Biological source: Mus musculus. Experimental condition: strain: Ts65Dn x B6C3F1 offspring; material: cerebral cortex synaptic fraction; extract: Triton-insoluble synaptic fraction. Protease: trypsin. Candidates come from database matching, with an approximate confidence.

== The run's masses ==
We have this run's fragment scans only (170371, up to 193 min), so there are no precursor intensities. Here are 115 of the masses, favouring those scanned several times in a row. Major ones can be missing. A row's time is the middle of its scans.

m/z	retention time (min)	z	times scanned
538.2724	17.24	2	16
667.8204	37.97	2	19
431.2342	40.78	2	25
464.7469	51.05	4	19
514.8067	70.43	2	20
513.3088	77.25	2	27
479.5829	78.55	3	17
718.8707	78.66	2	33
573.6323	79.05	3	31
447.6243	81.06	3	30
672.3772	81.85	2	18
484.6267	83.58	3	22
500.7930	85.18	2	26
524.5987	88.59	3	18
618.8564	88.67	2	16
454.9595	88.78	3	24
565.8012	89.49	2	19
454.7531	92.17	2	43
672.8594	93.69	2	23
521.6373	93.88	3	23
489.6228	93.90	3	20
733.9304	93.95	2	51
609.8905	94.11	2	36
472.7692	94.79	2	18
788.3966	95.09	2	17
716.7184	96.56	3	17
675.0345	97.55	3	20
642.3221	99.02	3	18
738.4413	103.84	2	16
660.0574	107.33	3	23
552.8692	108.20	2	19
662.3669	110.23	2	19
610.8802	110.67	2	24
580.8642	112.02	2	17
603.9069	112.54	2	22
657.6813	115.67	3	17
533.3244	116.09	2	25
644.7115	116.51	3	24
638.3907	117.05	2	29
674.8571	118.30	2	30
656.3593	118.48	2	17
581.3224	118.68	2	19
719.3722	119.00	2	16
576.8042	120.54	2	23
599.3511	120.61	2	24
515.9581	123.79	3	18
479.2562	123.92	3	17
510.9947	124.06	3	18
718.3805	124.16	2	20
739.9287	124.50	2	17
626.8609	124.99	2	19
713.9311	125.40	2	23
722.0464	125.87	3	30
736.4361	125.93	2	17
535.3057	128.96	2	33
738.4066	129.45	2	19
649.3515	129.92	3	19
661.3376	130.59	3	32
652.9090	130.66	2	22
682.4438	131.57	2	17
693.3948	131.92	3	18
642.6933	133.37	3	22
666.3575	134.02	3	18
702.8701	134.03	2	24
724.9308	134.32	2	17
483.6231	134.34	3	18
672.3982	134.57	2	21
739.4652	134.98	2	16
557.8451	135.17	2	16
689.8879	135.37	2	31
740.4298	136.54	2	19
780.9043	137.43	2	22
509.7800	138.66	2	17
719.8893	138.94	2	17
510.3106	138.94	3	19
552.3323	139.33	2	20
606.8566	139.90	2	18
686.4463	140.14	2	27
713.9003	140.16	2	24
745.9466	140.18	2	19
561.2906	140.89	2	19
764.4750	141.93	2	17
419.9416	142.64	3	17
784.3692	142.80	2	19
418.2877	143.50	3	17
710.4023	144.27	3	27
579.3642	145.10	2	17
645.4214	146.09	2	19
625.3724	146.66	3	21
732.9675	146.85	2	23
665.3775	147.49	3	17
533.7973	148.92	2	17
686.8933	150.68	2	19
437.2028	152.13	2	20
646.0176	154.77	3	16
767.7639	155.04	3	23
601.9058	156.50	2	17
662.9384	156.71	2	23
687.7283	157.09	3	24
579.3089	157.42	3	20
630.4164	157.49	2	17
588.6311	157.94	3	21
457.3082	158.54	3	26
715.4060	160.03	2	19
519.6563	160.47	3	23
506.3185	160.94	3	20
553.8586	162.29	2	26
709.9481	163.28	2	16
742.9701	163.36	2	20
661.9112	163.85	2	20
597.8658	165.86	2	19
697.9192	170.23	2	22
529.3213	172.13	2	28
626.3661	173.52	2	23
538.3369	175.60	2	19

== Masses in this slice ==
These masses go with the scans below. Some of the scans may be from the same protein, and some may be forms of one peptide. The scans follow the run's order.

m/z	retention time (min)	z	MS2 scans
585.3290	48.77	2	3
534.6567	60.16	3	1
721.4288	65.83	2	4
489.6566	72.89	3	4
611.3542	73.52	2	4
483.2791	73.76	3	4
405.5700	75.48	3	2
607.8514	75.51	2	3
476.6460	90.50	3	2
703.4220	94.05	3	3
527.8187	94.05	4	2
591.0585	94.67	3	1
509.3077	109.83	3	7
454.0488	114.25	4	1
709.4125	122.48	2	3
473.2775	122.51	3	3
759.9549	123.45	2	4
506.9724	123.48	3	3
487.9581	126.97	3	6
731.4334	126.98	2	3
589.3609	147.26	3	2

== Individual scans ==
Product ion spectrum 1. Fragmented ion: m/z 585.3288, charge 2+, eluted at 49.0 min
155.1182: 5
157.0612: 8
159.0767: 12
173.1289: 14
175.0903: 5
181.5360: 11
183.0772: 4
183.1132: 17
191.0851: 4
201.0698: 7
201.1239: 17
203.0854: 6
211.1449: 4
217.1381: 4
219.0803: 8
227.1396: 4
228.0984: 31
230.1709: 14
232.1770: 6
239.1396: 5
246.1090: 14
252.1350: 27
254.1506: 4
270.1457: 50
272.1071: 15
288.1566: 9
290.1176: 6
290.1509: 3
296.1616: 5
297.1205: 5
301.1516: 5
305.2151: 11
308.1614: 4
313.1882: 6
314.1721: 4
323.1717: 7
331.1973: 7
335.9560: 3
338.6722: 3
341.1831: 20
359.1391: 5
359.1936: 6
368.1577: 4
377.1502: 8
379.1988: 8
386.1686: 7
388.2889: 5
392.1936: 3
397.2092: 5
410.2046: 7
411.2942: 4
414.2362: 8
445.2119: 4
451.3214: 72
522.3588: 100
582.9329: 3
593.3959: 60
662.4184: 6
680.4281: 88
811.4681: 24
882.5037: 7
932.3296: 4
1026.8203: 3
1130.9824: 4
Peptide matches:
- LSSAMSAAK[TMTpro] (99%)
Source protein: Malate dehydrogenase, cytoplasmic (Mdh1, P14152)
Matched peaks:
y2: 522.3588
y4: 680.4281
y1: 451.3214
y3: 593.3959
b3-H2O: 270.1457
internal-SSA-H2O: 228.0984
y5: 811.4681
b4-H2O: 341.1831
b2: 201.1239
b2-H2O: 183.1132
internal-SAM-H2O: 272.1071
internal-SSA: 246.1090
a2: 173.1289
internal-SA: 159.0767
whole tag: 305.2151
b3: 288.1566
internal-SSAM: 377.1502
internal-MS: 219.0803
a4: 331.1973
internal-MS-H2O: 201.0698
y6: 882.5037
internal-SAM: 290.1176
internal-AM: 203.0854
b4: 359.1936
y4-H2O: 662.4184
internal-AM-CO: 175.0903
internal-MS-CO: 191.0851

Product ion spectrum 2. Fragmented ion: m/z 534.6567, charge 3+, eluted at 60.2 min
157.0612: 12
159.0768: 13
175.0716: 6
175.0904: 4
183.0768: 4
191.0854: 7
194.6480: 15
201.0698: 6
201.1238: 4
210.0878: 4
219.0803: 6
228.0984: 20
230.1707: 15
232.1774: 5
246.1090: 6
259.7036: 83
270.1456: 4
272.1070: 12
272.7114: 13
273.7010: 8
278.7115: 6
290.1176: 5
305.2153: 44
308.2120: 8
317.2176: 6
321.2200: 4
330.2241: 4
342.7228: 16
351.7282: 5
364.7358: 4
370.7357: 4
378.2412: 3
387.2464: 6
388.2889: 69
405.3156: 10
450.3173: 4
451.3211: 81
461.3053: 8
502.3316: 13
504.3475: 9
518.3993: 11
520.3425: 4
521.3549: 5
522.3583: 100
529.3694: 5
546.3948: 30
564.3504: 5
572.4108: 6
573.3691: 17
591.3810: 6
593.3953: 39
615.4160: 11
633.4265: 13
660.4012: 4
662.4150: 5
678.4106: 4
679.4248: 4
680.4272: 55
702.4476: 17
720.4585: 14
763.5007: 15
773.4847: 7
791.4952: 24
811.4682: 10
Relative to scan 1, this peptide measures about 432.31 Da heavier. Recurring here: scan 1's y1, y2, y3, y4 and y5. Shifted by that mass: that scan's b2 to 633.4265 (b3 here), b3 to 720.4585 (b4 here), b4 to 791.4952 (b5 here).
Peptide matches:
- K[TMTpro]LSSAMSAAK[TMTpro] (90%)
- [TMTpro]-KLSSAMSAAK[TMTpro] (10%)
The site of the modification is ambiguous.
Source protein: Malate dehydrogenase, cytoplasmic (Mdh1, P14152)
Matched peaks, assuming the first:
y2: 522.3583
y1: 451.3211
y4: 680.4272
whole tag: 305.2153
y3: 593.3953
b2: 546.3948
b5: 791.4952
internal-SSA-H2O: 228.0984
b4-H2O: 702.4476
a5: 763.5007
b4: 720.4585
b3: 633.4265
internal-SA: 159.0768
internal-SAM-H2O: 272.1070
internal-SS-H2O: 157.0612
b3-H2O: 615.4160
a2: 518.3993
y5: 811.4682
a1: 405.3156
y2-H2O: 504.3475
b3-H2O²⁺: 308.2120
b2²⁺: 273.7010
b5-H2O: 773.4847
internal-MS-CO: 191.0854
internal-MS: 219.0803
internal-MS-H2O: 201.0698
internal-SSA: 246.1090
internal-SS: 175.0716
b5-H2O²⁺: 387.2464
b3²⁺: 317.2176
internal-SAM: 290.1176
y4-H2O: 662.4150
b4-H2O²⁺: 351.7282
b2-NH3: 529.3694
internal-LS: 201.1238

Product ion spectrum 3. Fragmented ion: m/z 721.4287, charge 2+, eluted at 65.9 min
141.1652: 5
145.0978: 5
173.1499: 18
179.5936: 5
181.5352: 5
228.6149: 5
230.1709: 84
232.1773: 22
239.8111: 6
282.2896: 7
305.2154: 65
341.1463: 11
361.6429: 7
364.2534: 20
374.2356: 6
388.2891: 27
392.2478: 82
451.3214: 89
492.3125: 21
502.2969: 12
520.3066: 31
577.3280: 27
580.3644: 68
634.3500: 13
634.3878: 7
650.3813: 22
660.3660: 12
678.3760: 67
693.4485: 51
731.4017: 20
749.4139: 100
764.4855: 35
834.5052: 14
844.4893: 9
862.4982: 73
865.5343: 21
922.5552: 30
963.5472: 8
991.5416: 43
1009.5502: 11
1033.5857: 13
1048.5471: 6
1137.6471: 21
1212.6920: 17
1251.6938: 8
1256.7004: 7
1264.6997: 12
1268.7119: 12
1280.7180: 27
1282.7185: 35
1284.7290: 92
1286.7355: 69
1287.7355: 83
Peptide matches:
- [TMTpro]-SQGTALEK[TMTpro] (99%)
Source protein: Malate dehydrogenase, cytoplasmic (Mdh1, P14152)
Matched peaks:
b5: 749.4139
y1: 451.3214
b1: 392.2478
b6: 862.4982
y2: 580.3644
b4: 678.3760
whole tag: 305.2154
y3: 693.4485
b7: 991.5416
y4: 764.4855
b2: 520.3066
y6: 922.5552
b3: 577.3280
a4: 650.3813
a2: 492.3125
y5: 865.5343
a1: 364.2534
b5-H2O: 731.4017
a6: 834.5052
y7-NH3: 1033.5857
b2-H2O: 502.2969
b4-H2O: 660.3660
b6-H2O: 844.4893
a7: 963.5472
y4-NH3²⁺: 374.2356

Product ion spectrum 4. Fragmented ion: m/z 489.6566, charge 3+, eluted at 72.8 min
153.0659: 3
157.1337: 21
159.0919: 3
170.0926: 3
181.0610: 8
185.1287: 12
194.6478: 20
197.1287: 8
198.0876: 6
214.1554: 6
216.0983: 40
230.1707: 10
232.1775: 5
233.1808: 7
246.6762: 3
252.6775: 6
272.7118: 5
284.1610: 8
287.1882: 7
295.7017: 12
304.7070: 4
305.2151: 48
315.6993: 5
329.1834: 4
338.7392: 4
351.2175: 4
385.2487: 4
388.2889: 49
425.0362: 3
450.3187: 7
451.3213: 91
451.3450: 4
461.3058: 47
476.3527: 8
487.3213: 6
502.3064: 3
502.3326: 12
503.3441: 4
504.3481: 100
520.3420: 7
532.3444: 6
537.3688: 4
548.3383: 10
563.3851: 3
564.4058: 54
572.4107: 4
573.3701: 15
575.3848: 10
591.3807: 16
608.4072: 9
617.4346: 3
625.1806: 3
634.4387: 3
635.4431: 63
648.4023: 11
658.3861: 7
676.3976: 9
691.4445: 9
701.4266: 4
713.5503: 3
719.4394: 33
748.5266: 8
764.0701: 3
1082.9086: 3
Peptide matches:
- AK[TMTpro]SQIALK[TMTpro] (99%)
Source protein: Malate dehydrogenase, cytoplasmic (Mdh1, P14152)
Matched peaks:
b2: 504.3481
y1: 451.3213
y3: 635.4431
y2: 564.4058
whole tag: 305.2151
internal-SQ: 216.0983
b4: 719.4394
internal-IA-CO: 157.1337
b3: 591.3807
b3-H2O: 573.3701
internal-K[TMTpro]S-H2O: 502.3326
internal-IA: 185.1287
internal-K[TMTpro]SQ: 648.4023
a4: 691.4445
y4: 748.5266
a2: 476.3527
b3-H2O²⁺: 287.1882
internal-K[TMTpro]S: 520.3420
b2²⁺: 252.6775
b2-NH3: 487.3213
internal-SQ-H2O: 198.0876
internal-SQI: 329.1834
b4-H2O: 701.4266
b4-H2O²⁺: 351.2175
a3: 563.3851
y3-H2O: 617.4346

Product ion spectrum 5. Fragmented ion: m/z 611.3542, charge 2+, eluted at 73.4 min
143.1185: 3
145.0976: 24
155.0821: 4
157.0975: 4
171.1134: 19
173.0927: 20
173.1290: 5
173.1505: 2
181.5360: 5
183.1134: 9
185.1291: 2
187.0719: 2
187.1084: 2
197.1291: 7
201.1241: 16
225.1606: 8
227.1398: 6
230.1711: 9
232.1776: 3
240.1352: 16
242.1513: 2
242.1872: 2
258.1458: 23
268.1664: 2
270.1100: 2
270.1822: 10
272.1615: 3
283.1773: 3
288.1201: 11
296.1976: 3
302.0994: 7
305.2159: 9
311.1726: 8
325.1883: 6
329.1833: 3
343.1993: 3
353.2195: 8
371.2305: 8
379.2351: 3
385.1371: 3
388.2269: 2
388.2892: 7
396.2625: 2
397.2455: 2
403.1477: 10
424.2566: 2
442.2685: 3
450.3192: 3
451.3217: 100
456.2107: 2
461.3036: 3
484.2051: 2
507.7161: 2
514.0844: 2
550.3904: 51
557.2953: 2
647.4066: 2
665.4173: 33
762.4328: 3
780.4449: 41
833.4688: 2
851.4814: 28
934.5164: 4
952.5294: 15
Peptide matches:
- LGVTADDVK[TMTpro] (99%)
Source protein: Malate dehydrogenase, cytoplasmic (Mdh1, P14152)
Matched peaks:
y1: 451.3217
y2: 550.3904
y4: 780.4449
y3: 665.4173
y5: 851.4814
internal-TA-CO: 145.0976
internal-GVT: 258.1458
internal-TA: 173.0927
b2: 171.1134
internal-GVT-H2O: 240.1352
internal-VT: 201.1241
y6: 952.5294
internal-TAD: 288.1201
b3: 270.1822
internal-TADD: 403.1477
whole tag: 305.2159
internal-VT-H2O: 183.1134
b4-H2O: 353.2195
b4: 371.2305
internal-ADD: 302.0994
internal-VT-CO: 173.1290
y6-H2O: 934.5164
internal-GV: 157.0975
internal-TA-H2O: 155.0821
y4-H2O: 762.4328
internal-GVTA: 329.1833
internal-VTA: 272.1615
a2: 143.1185
b5: 442.2685
internal-AD: 187.0719
b5-H2O: 424.2566
y5-H2O: 833.4688
b6: 557.2953
a3: 242.1872
y3-H2O: 647.4066
internal-TAD-H2O: 270.1100

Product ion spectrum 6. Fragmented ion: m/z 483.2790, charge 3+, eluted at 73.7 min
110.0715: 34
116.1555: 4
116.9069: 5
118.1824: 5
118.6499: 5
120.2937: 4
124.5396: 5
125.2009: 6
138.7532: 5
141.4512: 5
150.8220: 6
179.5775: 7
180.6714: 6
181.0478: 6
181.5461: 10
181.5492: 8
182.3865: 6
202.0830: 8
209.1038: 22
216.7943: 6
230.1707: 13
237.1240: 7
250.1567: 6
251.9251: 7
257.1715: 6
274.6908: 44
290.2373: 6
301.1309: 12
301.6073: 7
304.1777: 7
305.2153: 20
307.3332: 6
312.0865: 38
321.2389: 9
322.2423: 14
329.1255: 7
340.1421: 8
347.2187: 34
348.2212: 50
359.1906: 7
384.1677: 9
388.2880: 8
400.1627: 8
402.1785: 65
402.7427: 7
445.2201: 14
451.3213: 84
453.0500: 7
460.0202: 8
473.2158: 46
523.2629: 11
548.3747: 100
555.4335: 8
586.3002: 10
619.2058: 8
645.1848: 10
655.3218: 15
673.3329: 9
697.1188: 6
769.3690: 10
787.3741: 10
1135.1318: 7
Peptide matches:
- TYHALSNLPK[TMTpro] (99%)
Source protein: 26S proteasome non-ATPase regulatory subunit 11 (Psmd11, Q8BG32)
Matched peaks:
y2: 548.3747
y1: 451.3213
b3: 402.1785
b4: 473.2158
y2²⁺: 274.6908
imm H: 110.0715
internal-HA: 209.1038
whole tag: 305.2153
b6-H2O: 655.3218
a4: 445.2201
internal-YH: 301.1309
b5: 586.3002
b7-H2O: 769.3690
b7: 787.3741
b3-H2O: 384.1677
b6: 673.3329
internal-SN: 202.0830
a2: 237.1240

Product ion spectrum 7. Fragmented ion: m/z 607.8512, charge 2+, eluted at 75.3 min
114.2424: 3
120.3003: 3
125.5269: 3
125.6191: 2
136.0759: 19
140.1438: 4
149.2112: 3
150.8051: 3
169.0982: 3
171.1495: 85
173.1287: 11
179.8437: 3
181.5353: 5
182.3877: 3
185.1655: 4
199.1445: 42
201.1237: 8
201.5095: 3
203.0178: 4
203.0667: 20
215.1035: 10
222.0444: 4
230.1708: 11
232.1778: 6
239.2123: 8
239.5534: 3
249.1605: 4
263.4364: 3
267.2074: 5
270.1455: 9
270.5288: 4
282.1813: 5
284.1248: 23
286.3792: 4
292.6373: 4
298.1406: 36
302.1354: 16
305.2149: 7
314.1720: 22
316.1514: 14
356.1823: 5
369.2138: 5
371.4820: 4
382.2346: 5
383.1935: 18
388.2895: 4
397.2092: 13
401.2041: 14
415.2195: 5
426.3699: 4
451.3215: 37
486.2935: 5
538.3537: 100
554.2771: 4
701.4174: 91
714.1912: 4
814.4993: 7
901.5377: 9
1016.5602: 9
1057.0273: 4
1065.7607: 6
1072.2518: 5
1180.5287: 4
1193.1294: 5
Peptide matches:
- VVDSLYSK[TMTpro] (99%)
Source protein: 26S proteasome non-ATPase regulatory subunit 11 (Psmd11, Q8BG32)
Matched peaks:
y2: 538.3537
y3: 701.4174
a2: 171.1495
b2: 199.1445
y1: 451.3215
internal-DSL-H2O: 298.1406
internal-VDS-H2O: 284.1248
b3: 314.1720
internal-DS: 203.0667
imm Y: 136.0759
b4-H2O: 383.1935
internal-VDS: 302.1354
b4: 401.2041
internal-DSL: 316.1514
internal-SL-CO: 173.1287
internal-VD: 215.1035
y6: 1016.5602
y5: 901.5377
internal-SL: 201.1237
whole tag: 305.2149
y4: 814.4993
internal-VDSL: 415.2195

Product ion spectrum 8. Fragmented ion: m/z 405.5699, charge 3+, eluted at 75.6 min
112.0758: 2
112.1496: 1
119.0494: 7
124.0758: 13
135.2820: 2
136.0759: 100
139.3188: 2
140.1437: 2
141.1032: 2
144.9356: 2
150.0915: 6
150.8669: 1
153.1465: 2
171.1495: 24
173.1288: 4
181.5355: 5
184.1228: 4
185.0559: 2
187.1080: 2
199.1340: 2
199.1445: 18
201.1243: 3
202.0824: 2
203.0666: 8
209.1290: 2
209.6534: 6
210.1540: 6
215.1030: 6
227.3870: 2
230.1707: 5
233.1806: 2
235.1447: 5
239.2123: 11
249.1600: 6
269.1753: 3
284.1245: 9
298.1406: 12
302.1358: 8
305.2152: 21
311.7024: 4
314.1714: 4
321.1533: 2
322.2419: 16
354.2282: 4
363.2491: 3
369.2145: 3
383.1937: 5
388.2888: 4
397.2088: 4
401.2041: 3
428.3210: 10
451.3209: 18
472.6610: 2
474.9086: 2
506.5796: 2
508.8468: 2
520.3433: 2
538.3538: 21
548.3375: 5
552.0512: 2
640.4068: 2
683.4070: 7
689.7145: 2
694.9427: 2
The same neutral mass as scan 7, at another charge and at about the same time. Recurring here: that scan's b2, b3, b4, y1 and y2.
Peptide matches:
- VVDSLYSK[TMTpro] (98%)
Source protein: 26S proteasome non-ATPase regulatory subunit 11 (Psmd11, Q8BG32)
Matched peaks:
imm Y: 136.0759
a2: 171.1495
y2: 538.3538
whole tag: 305.2152
y1: 451.3209
b2: 199.1445
internal-VDS-H2O: 284.1245
internal-VDS: 302.1358
internal-DS: 203.0666
y3-H2O: 683.4070
internal-VD: 215.1030
b4-H2O: 383.1937
internal-SL-CO: 173.1288
b3: 314.1714
b4: 401.2041
internal-SL: 201.1243
y2-H2O: 520.3433
internal-DS-H2O: 185.0559
internal-VD-CO: 187.1080

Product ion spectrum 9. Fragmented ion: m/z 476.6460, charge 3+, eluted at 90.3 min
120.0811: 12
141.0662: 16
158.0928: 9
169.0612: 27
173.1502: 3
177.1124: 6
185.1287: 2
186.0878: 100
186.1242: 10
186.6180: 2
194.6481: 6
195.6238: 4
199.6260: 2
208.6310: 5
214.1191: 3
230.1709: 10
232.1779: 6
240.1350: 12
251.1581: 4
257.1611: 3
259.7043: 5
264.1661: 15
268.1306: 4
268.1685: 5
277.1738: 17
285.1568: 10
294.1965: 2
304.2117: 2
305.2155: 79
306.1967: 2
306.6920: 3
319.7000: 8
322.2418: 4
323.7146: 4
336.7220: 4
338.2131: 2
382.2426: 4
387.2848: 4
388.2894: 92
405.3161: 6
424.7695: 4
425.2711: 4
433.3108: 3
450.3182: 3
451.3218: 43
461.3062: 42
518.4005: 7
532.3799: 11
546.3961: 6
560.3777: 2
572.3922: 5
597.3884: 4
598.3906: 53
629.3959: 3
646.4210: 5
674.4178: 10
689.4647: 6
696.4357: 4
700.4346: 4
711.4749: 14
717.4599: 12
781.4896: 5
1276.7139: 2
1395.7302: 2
Peptide matches:
- ANVK[TMTpro]IFK[TMTpro] (99%)
Source protein: Malate dehydrogenase, cytoplasmic (Mdh1, P14152)
Matched peaks:
b2: 186.0878
whole tag: 305.2155
y2: 598.3906
y1: 451.3218
b2-NH3: 169.0612
y3: 711.4749
imm F: 120.0811
b4: 717.4599
b3: 285.1568
a2: 158.0928
a4: 689.4647
y4²⁺: 572.3922
internal-NVK[TMTpro]: 646.4210
b3-NH3: 268.1306
b4-NH3: 700.4346
y1-H2O: 433.3108
a3: 257.1611

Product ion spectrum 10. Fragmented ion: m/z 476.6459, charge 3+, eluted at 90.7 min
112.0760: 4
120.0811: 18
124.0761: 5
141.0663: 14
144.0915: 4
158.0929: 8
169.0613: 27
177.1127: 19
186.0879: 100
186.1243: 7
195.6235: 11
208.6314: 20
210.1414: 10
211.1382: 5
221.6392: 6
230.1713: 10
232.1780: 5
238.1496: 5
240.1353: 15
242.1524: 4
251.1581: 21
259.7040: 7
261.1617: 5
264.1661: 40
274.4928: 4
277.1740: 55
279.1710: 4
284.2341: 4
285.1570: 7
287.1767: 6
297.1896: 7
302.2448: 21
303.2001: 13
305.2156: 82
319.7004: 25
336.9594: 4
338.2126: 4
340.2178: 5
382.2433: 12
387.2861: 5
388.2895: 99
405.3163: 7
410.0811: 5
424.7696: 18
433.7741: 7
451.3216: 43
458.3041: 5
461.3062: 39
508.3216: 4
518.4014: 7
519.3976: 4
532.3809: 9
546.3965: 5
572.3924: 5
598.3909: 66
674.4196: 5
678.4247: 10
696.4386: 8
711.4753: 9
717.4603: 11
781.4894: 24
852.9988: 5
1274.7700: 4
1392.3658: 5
The same precursor as scan 9 and at about the same time. The peaks in common include that scan's b2, b3, b4, y1, y2, y3 and y4²⁺.
Peptide matches:
- ANVK[TMTpro]IFK[TMTpro] (98%)
Source protein: Malate dehydrogenase, cytoplasmic (Mdh1, P14152)
Matched peaks:
b2: 186.0879
whole tag: 305.2156
y2: 598.3909
y1: 451.3216
b2-NH3: 169.0613
imm F: 120.0811
b4: 717.4603
y3: 711.4753
a2: 158.0929
b3: 285.1570
y4²⁺: 572.3924

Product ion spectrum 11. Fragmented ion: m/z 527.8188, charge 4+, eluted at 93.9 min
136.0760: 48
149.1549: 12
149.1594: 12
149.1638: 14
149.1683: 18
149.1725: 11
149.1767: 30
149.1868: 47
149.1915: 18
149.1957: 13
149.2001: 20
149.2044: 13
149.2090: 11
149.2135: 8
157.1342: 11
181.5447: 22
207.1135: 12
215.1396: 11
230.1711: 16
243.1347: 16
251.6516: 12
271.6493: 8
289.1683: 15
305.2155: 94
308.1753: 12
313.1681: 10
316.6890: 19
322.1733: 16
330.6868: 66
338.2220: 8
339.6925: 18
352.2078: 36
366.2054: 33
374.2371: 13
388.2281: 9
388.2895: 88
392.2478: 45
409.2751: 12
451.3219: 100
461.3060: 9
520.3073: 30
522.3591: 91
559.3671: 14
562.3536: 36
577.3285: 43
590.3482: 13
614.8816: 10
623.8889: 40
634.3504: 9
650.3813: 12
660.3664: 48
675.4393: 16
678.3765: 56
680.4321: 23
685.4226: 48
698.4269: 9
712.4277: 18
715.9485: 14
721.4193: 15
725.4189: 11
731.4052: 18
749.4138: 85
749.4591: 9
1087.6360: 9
Against scan 3, the neutral mass is about 666.40 Da heavier. Shared peaks include scan 3's b1, b2, b3, b4, b5 and y1.
Peptide matches:
- [TMTpro]-SQGTALEK[TMTpro]YAK[TMTpro] (99%)
Source protein: Malate dehydrogenase, cytoplasmic (Mdh1, P14152)
Matched peaks:
y1: 451.3219
whole tag: 305.2155
y2: 522.3591
b5: 749.4138
b4: 678.3765
b4-H2O: 660.3664
imm Y: 136.0760
y3: 685.4226
b1: 392.2478
b3: 577.3285
y5²⁺: 623.8889
internal-EK[TMTpro]: 562.3536
b2: 520.3073
y6²⁺: 680.4321
b5-H2O: 731.4052
b8²⁺: 712.4277
internal-LE: 243.1347
internal-LEK[TMTpro]: 675.4393
a5: 721.4193
y7²⁺: 715.9485
y4²⁺: 559.3671
a4: 650.3813
internal-LE-CO: 215.1396
internal-EK[TMTpro]Y: 725.4189
y5-H2O²⁺: 614.8816

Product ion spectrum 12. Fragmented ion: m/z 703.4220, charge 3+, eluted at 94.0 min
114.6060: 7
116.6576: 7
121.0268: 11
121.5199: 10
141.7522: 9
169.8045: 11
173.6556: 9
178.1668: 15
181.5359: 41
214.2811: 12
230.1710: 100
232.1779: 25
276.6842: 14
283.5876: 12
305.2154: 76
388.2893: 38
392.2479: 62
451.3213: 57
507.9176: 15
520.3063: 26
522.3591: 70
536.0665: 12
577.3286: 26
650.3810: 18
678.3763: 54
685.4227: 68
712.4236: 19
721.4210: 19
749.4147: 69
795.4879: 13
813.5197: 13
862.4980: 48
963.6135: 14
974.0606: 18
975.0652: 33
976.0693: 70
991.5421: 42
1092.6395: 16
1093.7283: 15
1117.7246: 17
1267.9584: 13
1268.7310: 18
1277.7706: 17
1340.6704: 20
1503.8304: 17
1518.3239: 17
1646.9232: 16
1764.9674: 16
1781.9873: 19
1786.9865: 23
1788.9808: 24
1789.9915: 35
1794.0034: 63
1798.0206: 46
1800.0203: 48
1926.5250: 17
Same neutral mass as scan 11, in a different charge state and at about the same time. Recurring here: that scan's b2, b3, b4, b5, b8²⁺, y1, y2 and y3.
Peptide matches:
- [TMTpro]-SQGTALEK[TMTpro]YAK[TMTpro] (99%)
Source protein: Malate dehydrogenase, cytoplasmic (Mdh1, P14152)
Matched peaks:
whole tag: 305.2154
y2: 522.3591
b5: 749.4147
y3: 685.4227
b1: 392.2479
y1: 451.3213
b4: 678.3763
b6: 862.4980
b7: 991.5421
b2: 520.3063
b3: 577.3286
b8²⁺: 712.4236
a5: 721.4210
a4: 650.3810
y4: 1117.7246

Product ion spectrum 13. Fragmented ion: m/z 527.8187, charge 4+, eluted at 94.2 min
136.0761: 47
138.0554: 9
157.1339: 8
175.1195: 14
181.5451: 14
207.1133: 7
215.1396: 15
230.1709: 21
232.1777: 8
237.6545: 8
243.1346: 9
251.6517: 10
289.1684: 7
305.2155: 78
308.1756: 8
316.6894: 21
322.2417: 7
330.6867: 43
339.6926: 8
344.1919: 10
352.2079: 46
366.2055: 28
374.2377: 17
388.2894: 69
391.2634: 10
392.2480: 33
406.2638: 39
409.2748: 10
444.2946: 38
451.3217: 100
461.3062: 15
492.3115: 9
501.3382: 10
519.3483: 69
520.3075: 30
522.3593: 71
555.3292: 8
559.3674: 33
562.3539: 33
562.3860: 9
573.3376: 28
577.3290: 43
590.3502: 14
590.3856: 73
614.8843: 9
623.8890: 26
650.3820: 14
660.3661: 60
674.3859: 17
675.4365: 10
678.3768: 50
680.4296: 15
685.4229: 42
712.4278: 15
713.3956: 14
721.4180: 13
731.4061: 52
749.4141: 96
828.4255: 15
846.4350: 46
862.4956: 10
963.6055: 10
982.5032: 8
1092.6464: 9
The same precursor as scan 11 and at about the same time. Shared peaks include scan 11's b5, b8²⁺, y1, y2, y3, y4²⁺, y5²⁺ and y6²⁺.
Peptide matches:
- [TMTpro]-SQGTALEK[TMTpro]YAK[TMTpro] (99%)
Source protein: Malate dehydrogenase, cytoplasmic (Mdh1, P14152)
Matched peaks:
y1: 451.3217
b5: 749.4141
whole tag: 305.2155
y2: 522.3593
b4-H2O: 660.3661
b5-H2O: 731.4061
b4: 678.3768
imm Y: 136.0761
b3: 577.3290
y3: 685.4229
b1: 392.2480
internal-EK[TMTpro]: 562.3539
y4²⁺: 559.3674
b2: 520.3075
y5²⁺: 623.8890
internal-LE-CO: 215.1396
y6²⁺: 680.4296
b8²⁺: 712.4278
a4: 650.3820
a5: 721.4180
b6: 862.4956
internal-LEK[TMTpro]: 675.4365
a2: 492.3115
y5-H2O²⁺: 614.8843
internal-LE: 243.1346

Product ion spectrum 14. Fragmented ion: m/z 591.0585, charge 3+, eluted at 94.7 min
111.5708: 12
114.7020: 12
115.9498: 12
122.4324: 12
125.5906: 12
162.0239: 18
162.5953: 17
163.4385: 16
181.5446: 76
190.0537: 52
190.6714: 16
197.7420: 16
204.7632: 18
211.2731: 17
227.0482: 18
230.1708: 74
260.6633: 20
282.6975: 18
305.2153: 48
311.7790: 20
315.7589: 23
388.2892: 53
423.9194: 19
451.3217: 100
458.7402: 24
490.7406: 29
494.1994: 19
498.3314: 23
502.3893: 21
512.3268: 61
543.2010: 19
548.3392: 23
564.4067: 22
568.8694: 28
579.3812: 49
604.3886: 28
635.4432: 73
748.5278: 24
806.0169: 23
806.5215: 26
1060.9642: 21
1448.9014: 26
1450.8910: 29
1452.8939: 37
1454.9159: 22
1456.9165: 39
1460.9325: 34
Compared with scan 4, the neutral mass is about 304.21 Da heavier. Shared peaks include that scan's y1, y2, y3 and y4.
Peptide matches:
- [TMTpro]-AK[TMTpro]SQIALK[TMTpro] (75%)
Source protein: Malate dehydrogenase, cytoplasmic (Mdh1, P14152), if the peptide is right
Matched peaks:
y1: 451.3217
y3: 635.4432
b4²⁺: 512.3268
whole tag: 305.2153
b6²⁺: 604.3886
b5²⁺: 568.8694
y4: 748.5278
y2: 564.4067

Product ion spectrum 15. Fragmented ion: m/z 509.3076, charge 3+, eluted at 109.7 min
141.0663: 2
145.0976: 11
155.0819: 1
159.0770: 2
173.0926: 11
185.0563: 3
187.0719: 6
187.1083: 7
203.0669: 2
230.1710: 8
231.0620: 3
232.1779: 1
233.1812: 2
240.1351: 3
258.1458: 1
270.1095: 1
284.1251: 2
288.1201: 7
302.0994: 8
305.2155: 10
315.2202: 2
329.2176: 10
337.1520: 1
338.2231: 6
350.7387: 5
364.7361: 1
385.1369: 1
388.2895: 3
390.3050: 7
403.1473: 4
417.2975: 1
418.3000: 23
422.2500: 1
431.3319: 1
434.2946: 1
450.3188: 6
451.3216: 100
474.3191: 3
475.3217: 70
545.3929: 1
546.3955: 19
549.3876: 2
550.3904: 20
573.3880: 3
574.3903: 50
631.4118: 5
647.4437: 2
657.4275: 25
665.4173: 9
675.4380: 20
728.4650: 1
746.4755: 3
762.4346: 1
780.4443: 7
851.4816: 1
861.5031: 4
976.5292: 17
Relative to scan 5, this peptide measures about 304.21 Da heavier. Recurring here: scan 5's y1, y2, y3, y4 and y5. Moved by the same mass: that scan's b2 to 475.3217, b3 to 574.3903, b4 to 675.4380, b5 to 746.4755, b6 to 861.5031.
Peptide matches:
- [TMTpro]-LGVTADDVK[TMTpro] (99%)
Source protein: Malate dehydrogenase, cytoplasmic (Mdh1, P14152)
Matched peaks:
y1: 451.3216
b2: 475.3217
b3: 574.3903
b4-H2O: 657.4275
b1: 418.3000
b4: 675.4380
y2: 550.3904
a3: 546.3955
b7: 976.5292
internal-TA: 173.0926
internal-TA-CO: 145.0976
whole tag: 305.2155
y3: 665.4173
internal-ADD: 302.0994
internal-TAD: 288.1201
a1: 390.3050
y4: 780.4443
internal-AD: 187.0719
internal-TADD: 403.1473
b6: 861.5031
internal-DD: 231.0620
internal-GVT-H2O: 240.1351
b5: 746.4755
internal-DD-CO: 203.0669
internal-AD-CO: 159.0770
a4: 647.4437
b5-H2O: 728.4650
y5: 851.4816
y4-H2O: 762.4346
internal-TA-H2O: 155.0819
internal-GVT: 258.1458
y1-NH3: 434.2946
internal-TAD-H2O: 270.1095

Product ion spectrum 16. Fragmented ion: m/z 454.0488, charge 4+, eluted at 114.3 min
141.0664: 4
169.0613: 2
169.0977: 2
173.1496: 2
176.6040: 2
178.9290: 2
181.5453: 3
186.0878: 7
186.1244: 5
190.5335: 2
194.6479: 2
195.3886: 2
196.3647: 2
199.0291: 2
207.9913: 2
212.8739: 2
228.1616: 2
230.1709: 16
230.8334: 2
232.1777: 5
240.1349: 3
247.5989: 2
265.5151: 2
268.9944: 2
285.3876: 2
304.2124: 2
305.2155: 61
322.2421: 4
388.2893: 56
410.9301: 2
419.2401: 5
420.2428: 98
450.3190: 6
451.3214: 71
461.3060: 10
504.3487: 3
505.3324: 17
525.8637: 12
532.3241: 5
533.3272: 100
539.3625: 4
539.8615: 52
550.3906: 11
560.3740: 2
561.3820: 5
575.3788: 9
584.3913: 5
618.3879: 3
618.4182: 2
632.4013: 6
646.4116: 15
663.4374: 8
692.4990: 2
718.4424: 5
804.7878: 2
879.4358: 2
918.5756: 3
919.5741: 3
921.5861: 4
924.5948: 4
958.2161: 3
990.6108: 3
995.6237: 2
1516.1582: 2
Peptide matches:
- [TMTpro]-DLLK[TMTpro]ANVK[TMTpro] (99%)
Source protein: Malate dehydrogenase, cytoplasmic (Mdh1, P14152)
Matched peaks:
b2: 533.3272
b1: 420.2428
y1: 451.3214
whole tag: 305.2155
b4²⁺: 539.8615
a2: 505.3324
b3: 646.4116
y2: 550.3906
b5²⁺: 575.3788
internal-AN: 186.0878
b6²⁺: 632.4013
y4-NH3: 718.4424
y5²⁺: 584.3913
internal-K[TMTpro]A: 504.3487
internal-K[TMTpro]AN: 618.3879
a3: 618.4182

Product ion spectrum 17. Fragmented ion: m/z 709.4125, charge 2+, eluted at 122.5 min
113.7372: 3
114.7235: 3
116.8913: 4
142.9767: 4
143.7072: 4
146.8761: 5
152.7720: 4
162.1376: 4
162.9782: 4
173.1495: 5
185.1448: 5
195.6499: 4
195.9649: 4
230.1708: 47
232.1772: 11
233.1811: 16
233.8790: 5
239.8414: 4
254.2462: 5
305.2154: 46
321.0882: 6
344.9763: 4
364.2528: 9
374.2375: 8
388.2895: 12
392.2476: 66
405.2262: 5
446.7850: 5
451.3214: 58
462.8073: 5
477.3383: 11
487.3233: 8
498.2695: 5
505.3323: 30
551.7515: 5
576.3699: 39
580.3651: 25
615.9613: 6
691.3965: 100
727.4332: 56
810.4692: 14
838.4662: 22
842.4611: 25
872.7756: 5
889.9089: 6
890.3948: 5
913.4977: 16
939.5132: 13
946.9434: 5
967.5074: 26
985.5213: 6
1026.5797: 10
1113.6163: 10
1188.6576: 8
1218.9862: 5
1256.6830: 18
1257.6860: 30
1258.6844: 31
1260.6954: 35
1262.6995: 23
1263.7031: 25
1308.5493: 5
Peptide matches:
- [TMTpro]-SLADFEK[TMTpro] (99%)
Source protein: 26S proteasome non-ATPase regulatory subunit 11 (Psmd11, Q8BG32)
Matched peaks:
b4: 691.3965
b1: 392.2476
y1: 451.3214
y3: 727.4332
whole tag: 305.2154
b3: 576.3699
b2: 505.3323
b6: 967.5074
y2: 580.3651
y4: 842.4611
b5: 838.4662
y5: 913.4977
a5: 810.4692
a6: 939.5132
a2: 477.3383
y6: 1026.5797
a1: 364.2528
b2-H2O: 487.3233

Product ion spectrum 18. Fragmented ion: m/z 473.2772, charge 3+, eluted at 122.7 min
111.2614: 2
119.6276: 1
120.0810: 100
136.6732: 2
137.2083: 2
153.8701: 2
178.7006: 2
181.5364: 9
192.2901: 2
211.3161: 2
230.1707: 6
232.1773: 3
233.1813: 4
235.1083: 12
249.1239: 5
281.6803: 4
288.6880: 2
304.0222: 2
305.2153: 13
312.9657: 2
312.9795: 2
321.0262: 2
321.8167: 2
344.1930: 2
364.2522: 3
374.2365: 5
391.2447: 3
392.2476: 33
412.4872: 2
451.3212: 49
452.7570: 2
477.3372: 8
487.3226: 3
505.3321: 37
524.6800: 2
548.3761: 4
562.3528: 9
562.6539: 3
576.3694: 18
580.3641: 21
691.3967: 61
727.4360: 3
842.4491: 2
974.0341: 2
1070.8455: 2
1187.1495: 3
The same neutral mass as scan 17, at another charge and at about the same time. The peaks in common include scan 17's b1, b2, b3, b4, y1, y2 and y3.
Peptide matches:
- [TMTpro]-SLADFEK[TMTpro] (99%)
Source protein: 26S proteasome non-ATPase regulatory subunit 11 (Psmd11, Q8BG32)
Matched peaks:
imm F: 120.0810
b4: 691.3967
y1: 451.3212
b2: 505.3321
b1: 392.2476
y2: 580.3641
b3: 576.3694
whole tag: 305.2153
y2-H2O: 562.3528
a2: 477.3372
y2-H2O²⁺: 281.6803
a3: 548.3761
b2-H2O: 487.3226
a1: 364.2522
y3: 727.4360

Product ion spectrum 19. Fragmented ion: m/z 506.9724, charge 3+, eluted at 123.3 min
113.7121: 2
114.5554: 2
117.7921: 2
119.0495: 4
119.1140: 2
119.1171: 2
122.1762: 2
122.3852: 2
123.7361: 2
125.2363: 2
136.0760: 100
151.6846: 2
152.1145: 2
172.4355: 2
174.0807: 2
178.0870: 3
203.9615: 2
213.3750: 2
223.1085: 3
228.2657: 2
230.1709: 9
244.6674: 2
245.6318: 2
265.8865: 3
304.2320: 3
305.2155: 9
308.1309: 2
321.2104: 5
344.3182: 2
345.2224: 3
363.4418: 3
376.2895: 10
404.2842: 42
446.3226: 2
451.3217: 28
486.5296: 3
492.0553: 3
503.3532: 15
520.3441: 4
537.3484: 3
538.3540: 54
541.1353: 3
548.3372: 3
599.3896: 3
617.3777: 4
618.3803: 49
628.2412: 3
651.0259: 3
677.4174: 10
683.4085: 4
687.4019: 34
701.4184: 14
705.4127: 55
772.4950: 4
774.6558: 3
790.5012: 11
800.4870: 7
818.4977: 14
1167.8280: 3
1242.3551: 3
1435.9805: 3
Relative to scan 8, this peptide measures about 304.21 Da heavier. The peaks in common include scan 8's y1 and y2. Shifted by that mass: that scan's b2 to 503.3532, b3 to 618.3803, b4 to 705.4127.
Peptide matches:
- [TMTpro]-VVDSLYSK[TMTpro] (99%)
Source protein: 26S proteasome non-ATPase regulatory subunit 11 (Psmd11, Q8BG32)
Matched peaks:
imm Y: 136.0760
b4: 705.4127
y2: 538.3540
b3: 618.3803
b1: 404.2842
b4-H2O: 687.4019
y1: 451.3217
b2: 503.3532
b5: 818.4977
y3: 701.4184
a5: 790.5012
a4: 677.4174
a1: 376.2895
whole tag: 305.2155
b5-H2O: 800.4870
y2-H2O: 520.3441
y3-H2O: 683.4085

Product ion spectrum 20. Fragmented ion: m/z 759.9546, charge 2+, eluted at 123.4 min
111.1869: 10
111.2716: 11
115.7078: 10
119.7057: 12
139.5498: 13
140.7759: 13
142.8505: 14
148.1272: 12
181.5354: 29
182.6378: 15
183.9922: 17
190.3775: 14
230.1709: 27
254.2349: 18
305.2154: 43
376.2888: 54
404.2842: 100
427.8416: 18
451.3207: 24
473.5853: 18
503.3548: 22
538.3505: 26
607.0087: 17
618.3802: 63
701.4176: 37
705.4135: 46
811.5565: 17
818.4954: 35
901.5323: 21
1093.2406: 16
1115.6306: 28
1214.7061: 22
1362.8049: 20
The same neutral mass as scan 19, at another charge and at about the same time. Recurring here: scan 19's b1, b2, b3, b4, b5, y1, y2 and y3.
Peptide matches:
- [TMTpro]-VVDSLYSK[TMTpro] (99%)
Source protein: 26S proteasome non-ATPase regulatory subunit 11 (Psmd11, Q8BG32)
Matched peaks:
b1: 404.2842
b3: 618.3802
a1: 376.2888
b4: 705.4135
whole tag: 305.2154
y3: 701.4176
b5: 818.4954
y7: 1115.6306
y2: 538.3505
y1: 451.3207
b2: 503.3548
y5: 901.5323

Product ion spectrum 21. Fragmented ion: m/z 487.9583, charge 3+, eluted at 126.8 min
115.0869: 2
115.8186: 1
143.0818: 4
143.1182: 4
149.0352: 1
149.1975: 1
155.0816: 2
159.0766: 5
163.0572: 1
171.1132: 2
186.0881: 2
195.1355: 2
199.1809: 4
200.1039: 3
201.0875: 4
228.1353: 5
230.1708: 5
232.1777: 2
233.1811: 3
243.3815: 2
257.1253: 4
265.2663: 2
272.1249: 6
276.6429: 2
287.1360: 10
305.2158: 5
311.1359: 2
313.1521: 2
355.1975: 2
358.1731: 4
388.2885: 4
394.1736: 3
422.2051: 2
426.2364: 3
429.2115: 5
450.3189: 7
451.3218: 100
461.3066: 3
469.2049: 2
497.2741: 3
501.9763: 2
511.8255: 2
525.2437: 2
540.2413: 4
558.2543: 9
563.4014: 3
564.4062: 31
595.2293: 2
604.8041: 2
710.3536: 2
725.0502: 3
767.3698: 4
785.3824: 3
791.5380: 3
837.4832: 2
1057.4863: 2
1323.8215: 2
Peptide matches:
- TGQAAELGGLLK[TMTpro] (99%)
Source protein: 26S proteasome non-ATPase regulatory subunit 11 (Psmd11, Q8BG32)
Matched peaks:
y1: 451.3218
y2: 564.4062
b3: 287.1360
b6: 558.2543
internal-AAE: 272.1249
whole tag: 305.2158
internal-LGG: 228.1353
b2: 159.0766
b5: 429.2115
internal-GQA: 257.1253
internal-LG-CO: 143.1182
internal-AE: 201.0875
b9-H2O: 767.3698
b4: 358.1731
b6-H2O: 540.2413
internal-AA: 143.0818
y5: 791.5380
internal-QA: 200.1039
b9: 785.3824
internal-LG: 171.1132
internal-GQ: 186.0881
internal-AA-CO: 115.0869
b8-H2O: 710.3536

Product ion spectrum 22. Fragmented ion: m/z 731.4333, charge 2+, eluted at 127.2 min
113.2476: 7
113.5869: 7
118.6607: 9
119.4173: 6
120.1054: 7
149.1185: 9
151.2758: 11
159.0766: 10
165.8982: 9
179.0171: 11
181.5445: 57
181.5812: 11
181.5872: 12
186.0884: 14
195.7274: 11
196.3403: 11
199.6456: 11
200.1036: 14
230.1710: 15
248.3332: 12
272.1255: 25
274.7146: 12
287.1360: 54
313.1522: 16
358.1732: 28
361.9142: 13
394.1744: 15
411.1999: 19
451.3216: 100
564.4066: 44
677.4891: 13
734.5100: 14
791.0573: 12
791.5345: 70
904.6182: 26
Same neutral mass as scan 21, at another charge and at about the same time. Shared peaks include that scan's b2, b3, b4, y1, y2 and y5.
Peptide matches:
- TGQAAELGGLLK[TMTpro] (99%)
Source protein: 26S proteasome non-ATPase regulatory subunit 11 (Psmd11, Q8BG32)
Matched peaks:
y1: 451.3216
y5: 791.5345
b3: 287.1360
y2: 564.4066
b4: 358.1732
y6: 904.6182
internal-AAE: 272.1255
b5-H2O: 411.1999
y4: 734.5100
internal-GQ: 186.0884
internal-QA: 200.1036
y3: 677.4891
b2: 159.0766

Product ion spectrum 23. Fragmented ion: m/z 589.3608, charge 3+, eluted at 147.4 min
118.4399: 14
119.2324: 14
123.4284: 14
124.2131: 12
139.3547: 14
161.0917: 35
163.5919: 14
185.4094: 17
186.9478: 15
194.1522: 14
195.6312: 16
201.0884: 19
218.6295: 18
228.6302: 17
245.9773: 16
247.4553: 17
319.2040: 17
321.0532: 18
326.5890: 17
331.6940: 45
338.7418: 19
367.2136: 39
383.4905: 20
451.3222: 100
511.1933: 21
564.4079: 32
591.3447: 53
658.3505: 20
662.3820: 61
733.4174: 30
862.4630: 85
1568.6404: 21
Against scan 21, this peptide measures about 304.21 Da heavier. Recurring here: that scan's y1 and y2. Moved by the same mass: that scan's b3 to 591.3447, b4 to 662.3820, b5 to 733.4174, b6 to 862.4630.
Peptide matches:
- [TMTpro]-TGQAAELGGLLK[TMTpro] (99%)
Source protein: 26S proteasome non-ATPase regulatory subunit 11 (Psmd11, Q8BG32)
Matched peaks:
y1: 451.3222
b6: 862.4630
b4: 662.3820
b3: 591.3447
y2: 564.4079
b5: 733.4174
internal-AE: 201.0884

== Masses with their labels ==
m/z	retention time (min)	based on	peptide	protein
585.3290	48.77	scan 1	LSSAMSAAK[TMTpro]	Mdh1
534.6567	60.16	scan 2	K[TMTpro]LSSAMSAAK[TMTpro] (site uncertain)	Mdh1
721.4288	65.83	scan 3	[TMTpro]-SQGTALEK[TMTpro]	Mdh1
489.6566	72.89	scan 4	AK[TMTpro]SQIALK[TMTpro]	Mdh1
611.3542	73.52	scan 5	LGVTADDVK[TMTpro]	Mdh1
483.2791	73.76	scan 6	TYHALSNLPK[TMTpro]	Psmd11
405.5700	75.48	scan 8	VVDSLYSK[TMTpro]	Psmd11
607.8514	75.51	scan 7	VVDSLYSK[TMTpro]	Psmd11
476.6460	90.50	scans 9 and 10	ANVK[TMTpro]IFK[TMTpro]	Mdh1
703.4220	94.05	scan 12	[TMTpro]-SQGTALEK[TMTpro]YAK[TMTpro]	Mdh1
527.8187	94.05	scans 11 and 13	[TMTpro]-SQGTALEK[TMTpro]YAK[TMTpro]	Mdh1
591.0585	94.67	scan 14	[TMTpro]-AK[TMTpro]SQIALK[TMTpro] (uncertain)	Mdh1, if the peptide is right
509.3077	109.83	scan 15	[TMTpro]-LGVTADDVK[TMTpro]	Mdh1
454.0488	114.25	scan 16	[TMTpro]-DLLK[TMTpro]ANVK[TMTpro]	Mdh1
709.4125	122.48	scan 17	[TMTpro]-SLADFEK[TMTpro]	Psmd11
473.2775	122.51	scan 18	[TMTpro]-SLADFEK[TMTpro]	Psmd11
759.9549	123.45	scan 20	[TMTpro]-VVDSLYSK[TMTpro]	Psmd11
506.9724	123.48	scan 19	[TMTpro]-VVDSLYSK[TMTpro]	Psmd11
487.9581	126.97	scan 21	TGQAAELGGLLK[TMTpro]	Psmd11
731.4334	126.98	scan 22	TGQAAELGGLLK[TMTpro]	Psmd11
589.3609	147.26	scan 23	[TMTpro]-TGQAAELGGLLK[TMTpro]	Psmd11

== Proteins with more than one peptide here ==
- Scans 1, 2, 3, 4, 5, 9, 10, 11, 12, 13, 15 and 16: 8 peptides of Malate dehydrogenase, cytoplasmic (Mdh1, P14152). These scans cover residues 100-121, 163-179 and 239-248 of its 334 residues. Scan 14 may belong here too.
- Scans 6, 7, 8, 17, 18, 19, 20, 21, 22 and 23: 4 peptides of 26S proteasome non-ATPase regulatory subunit 11 (Psmd11, Q8BG32). These scans cover residues 60-71, 176-185, 298-304 and 410-417 of its 422 residues.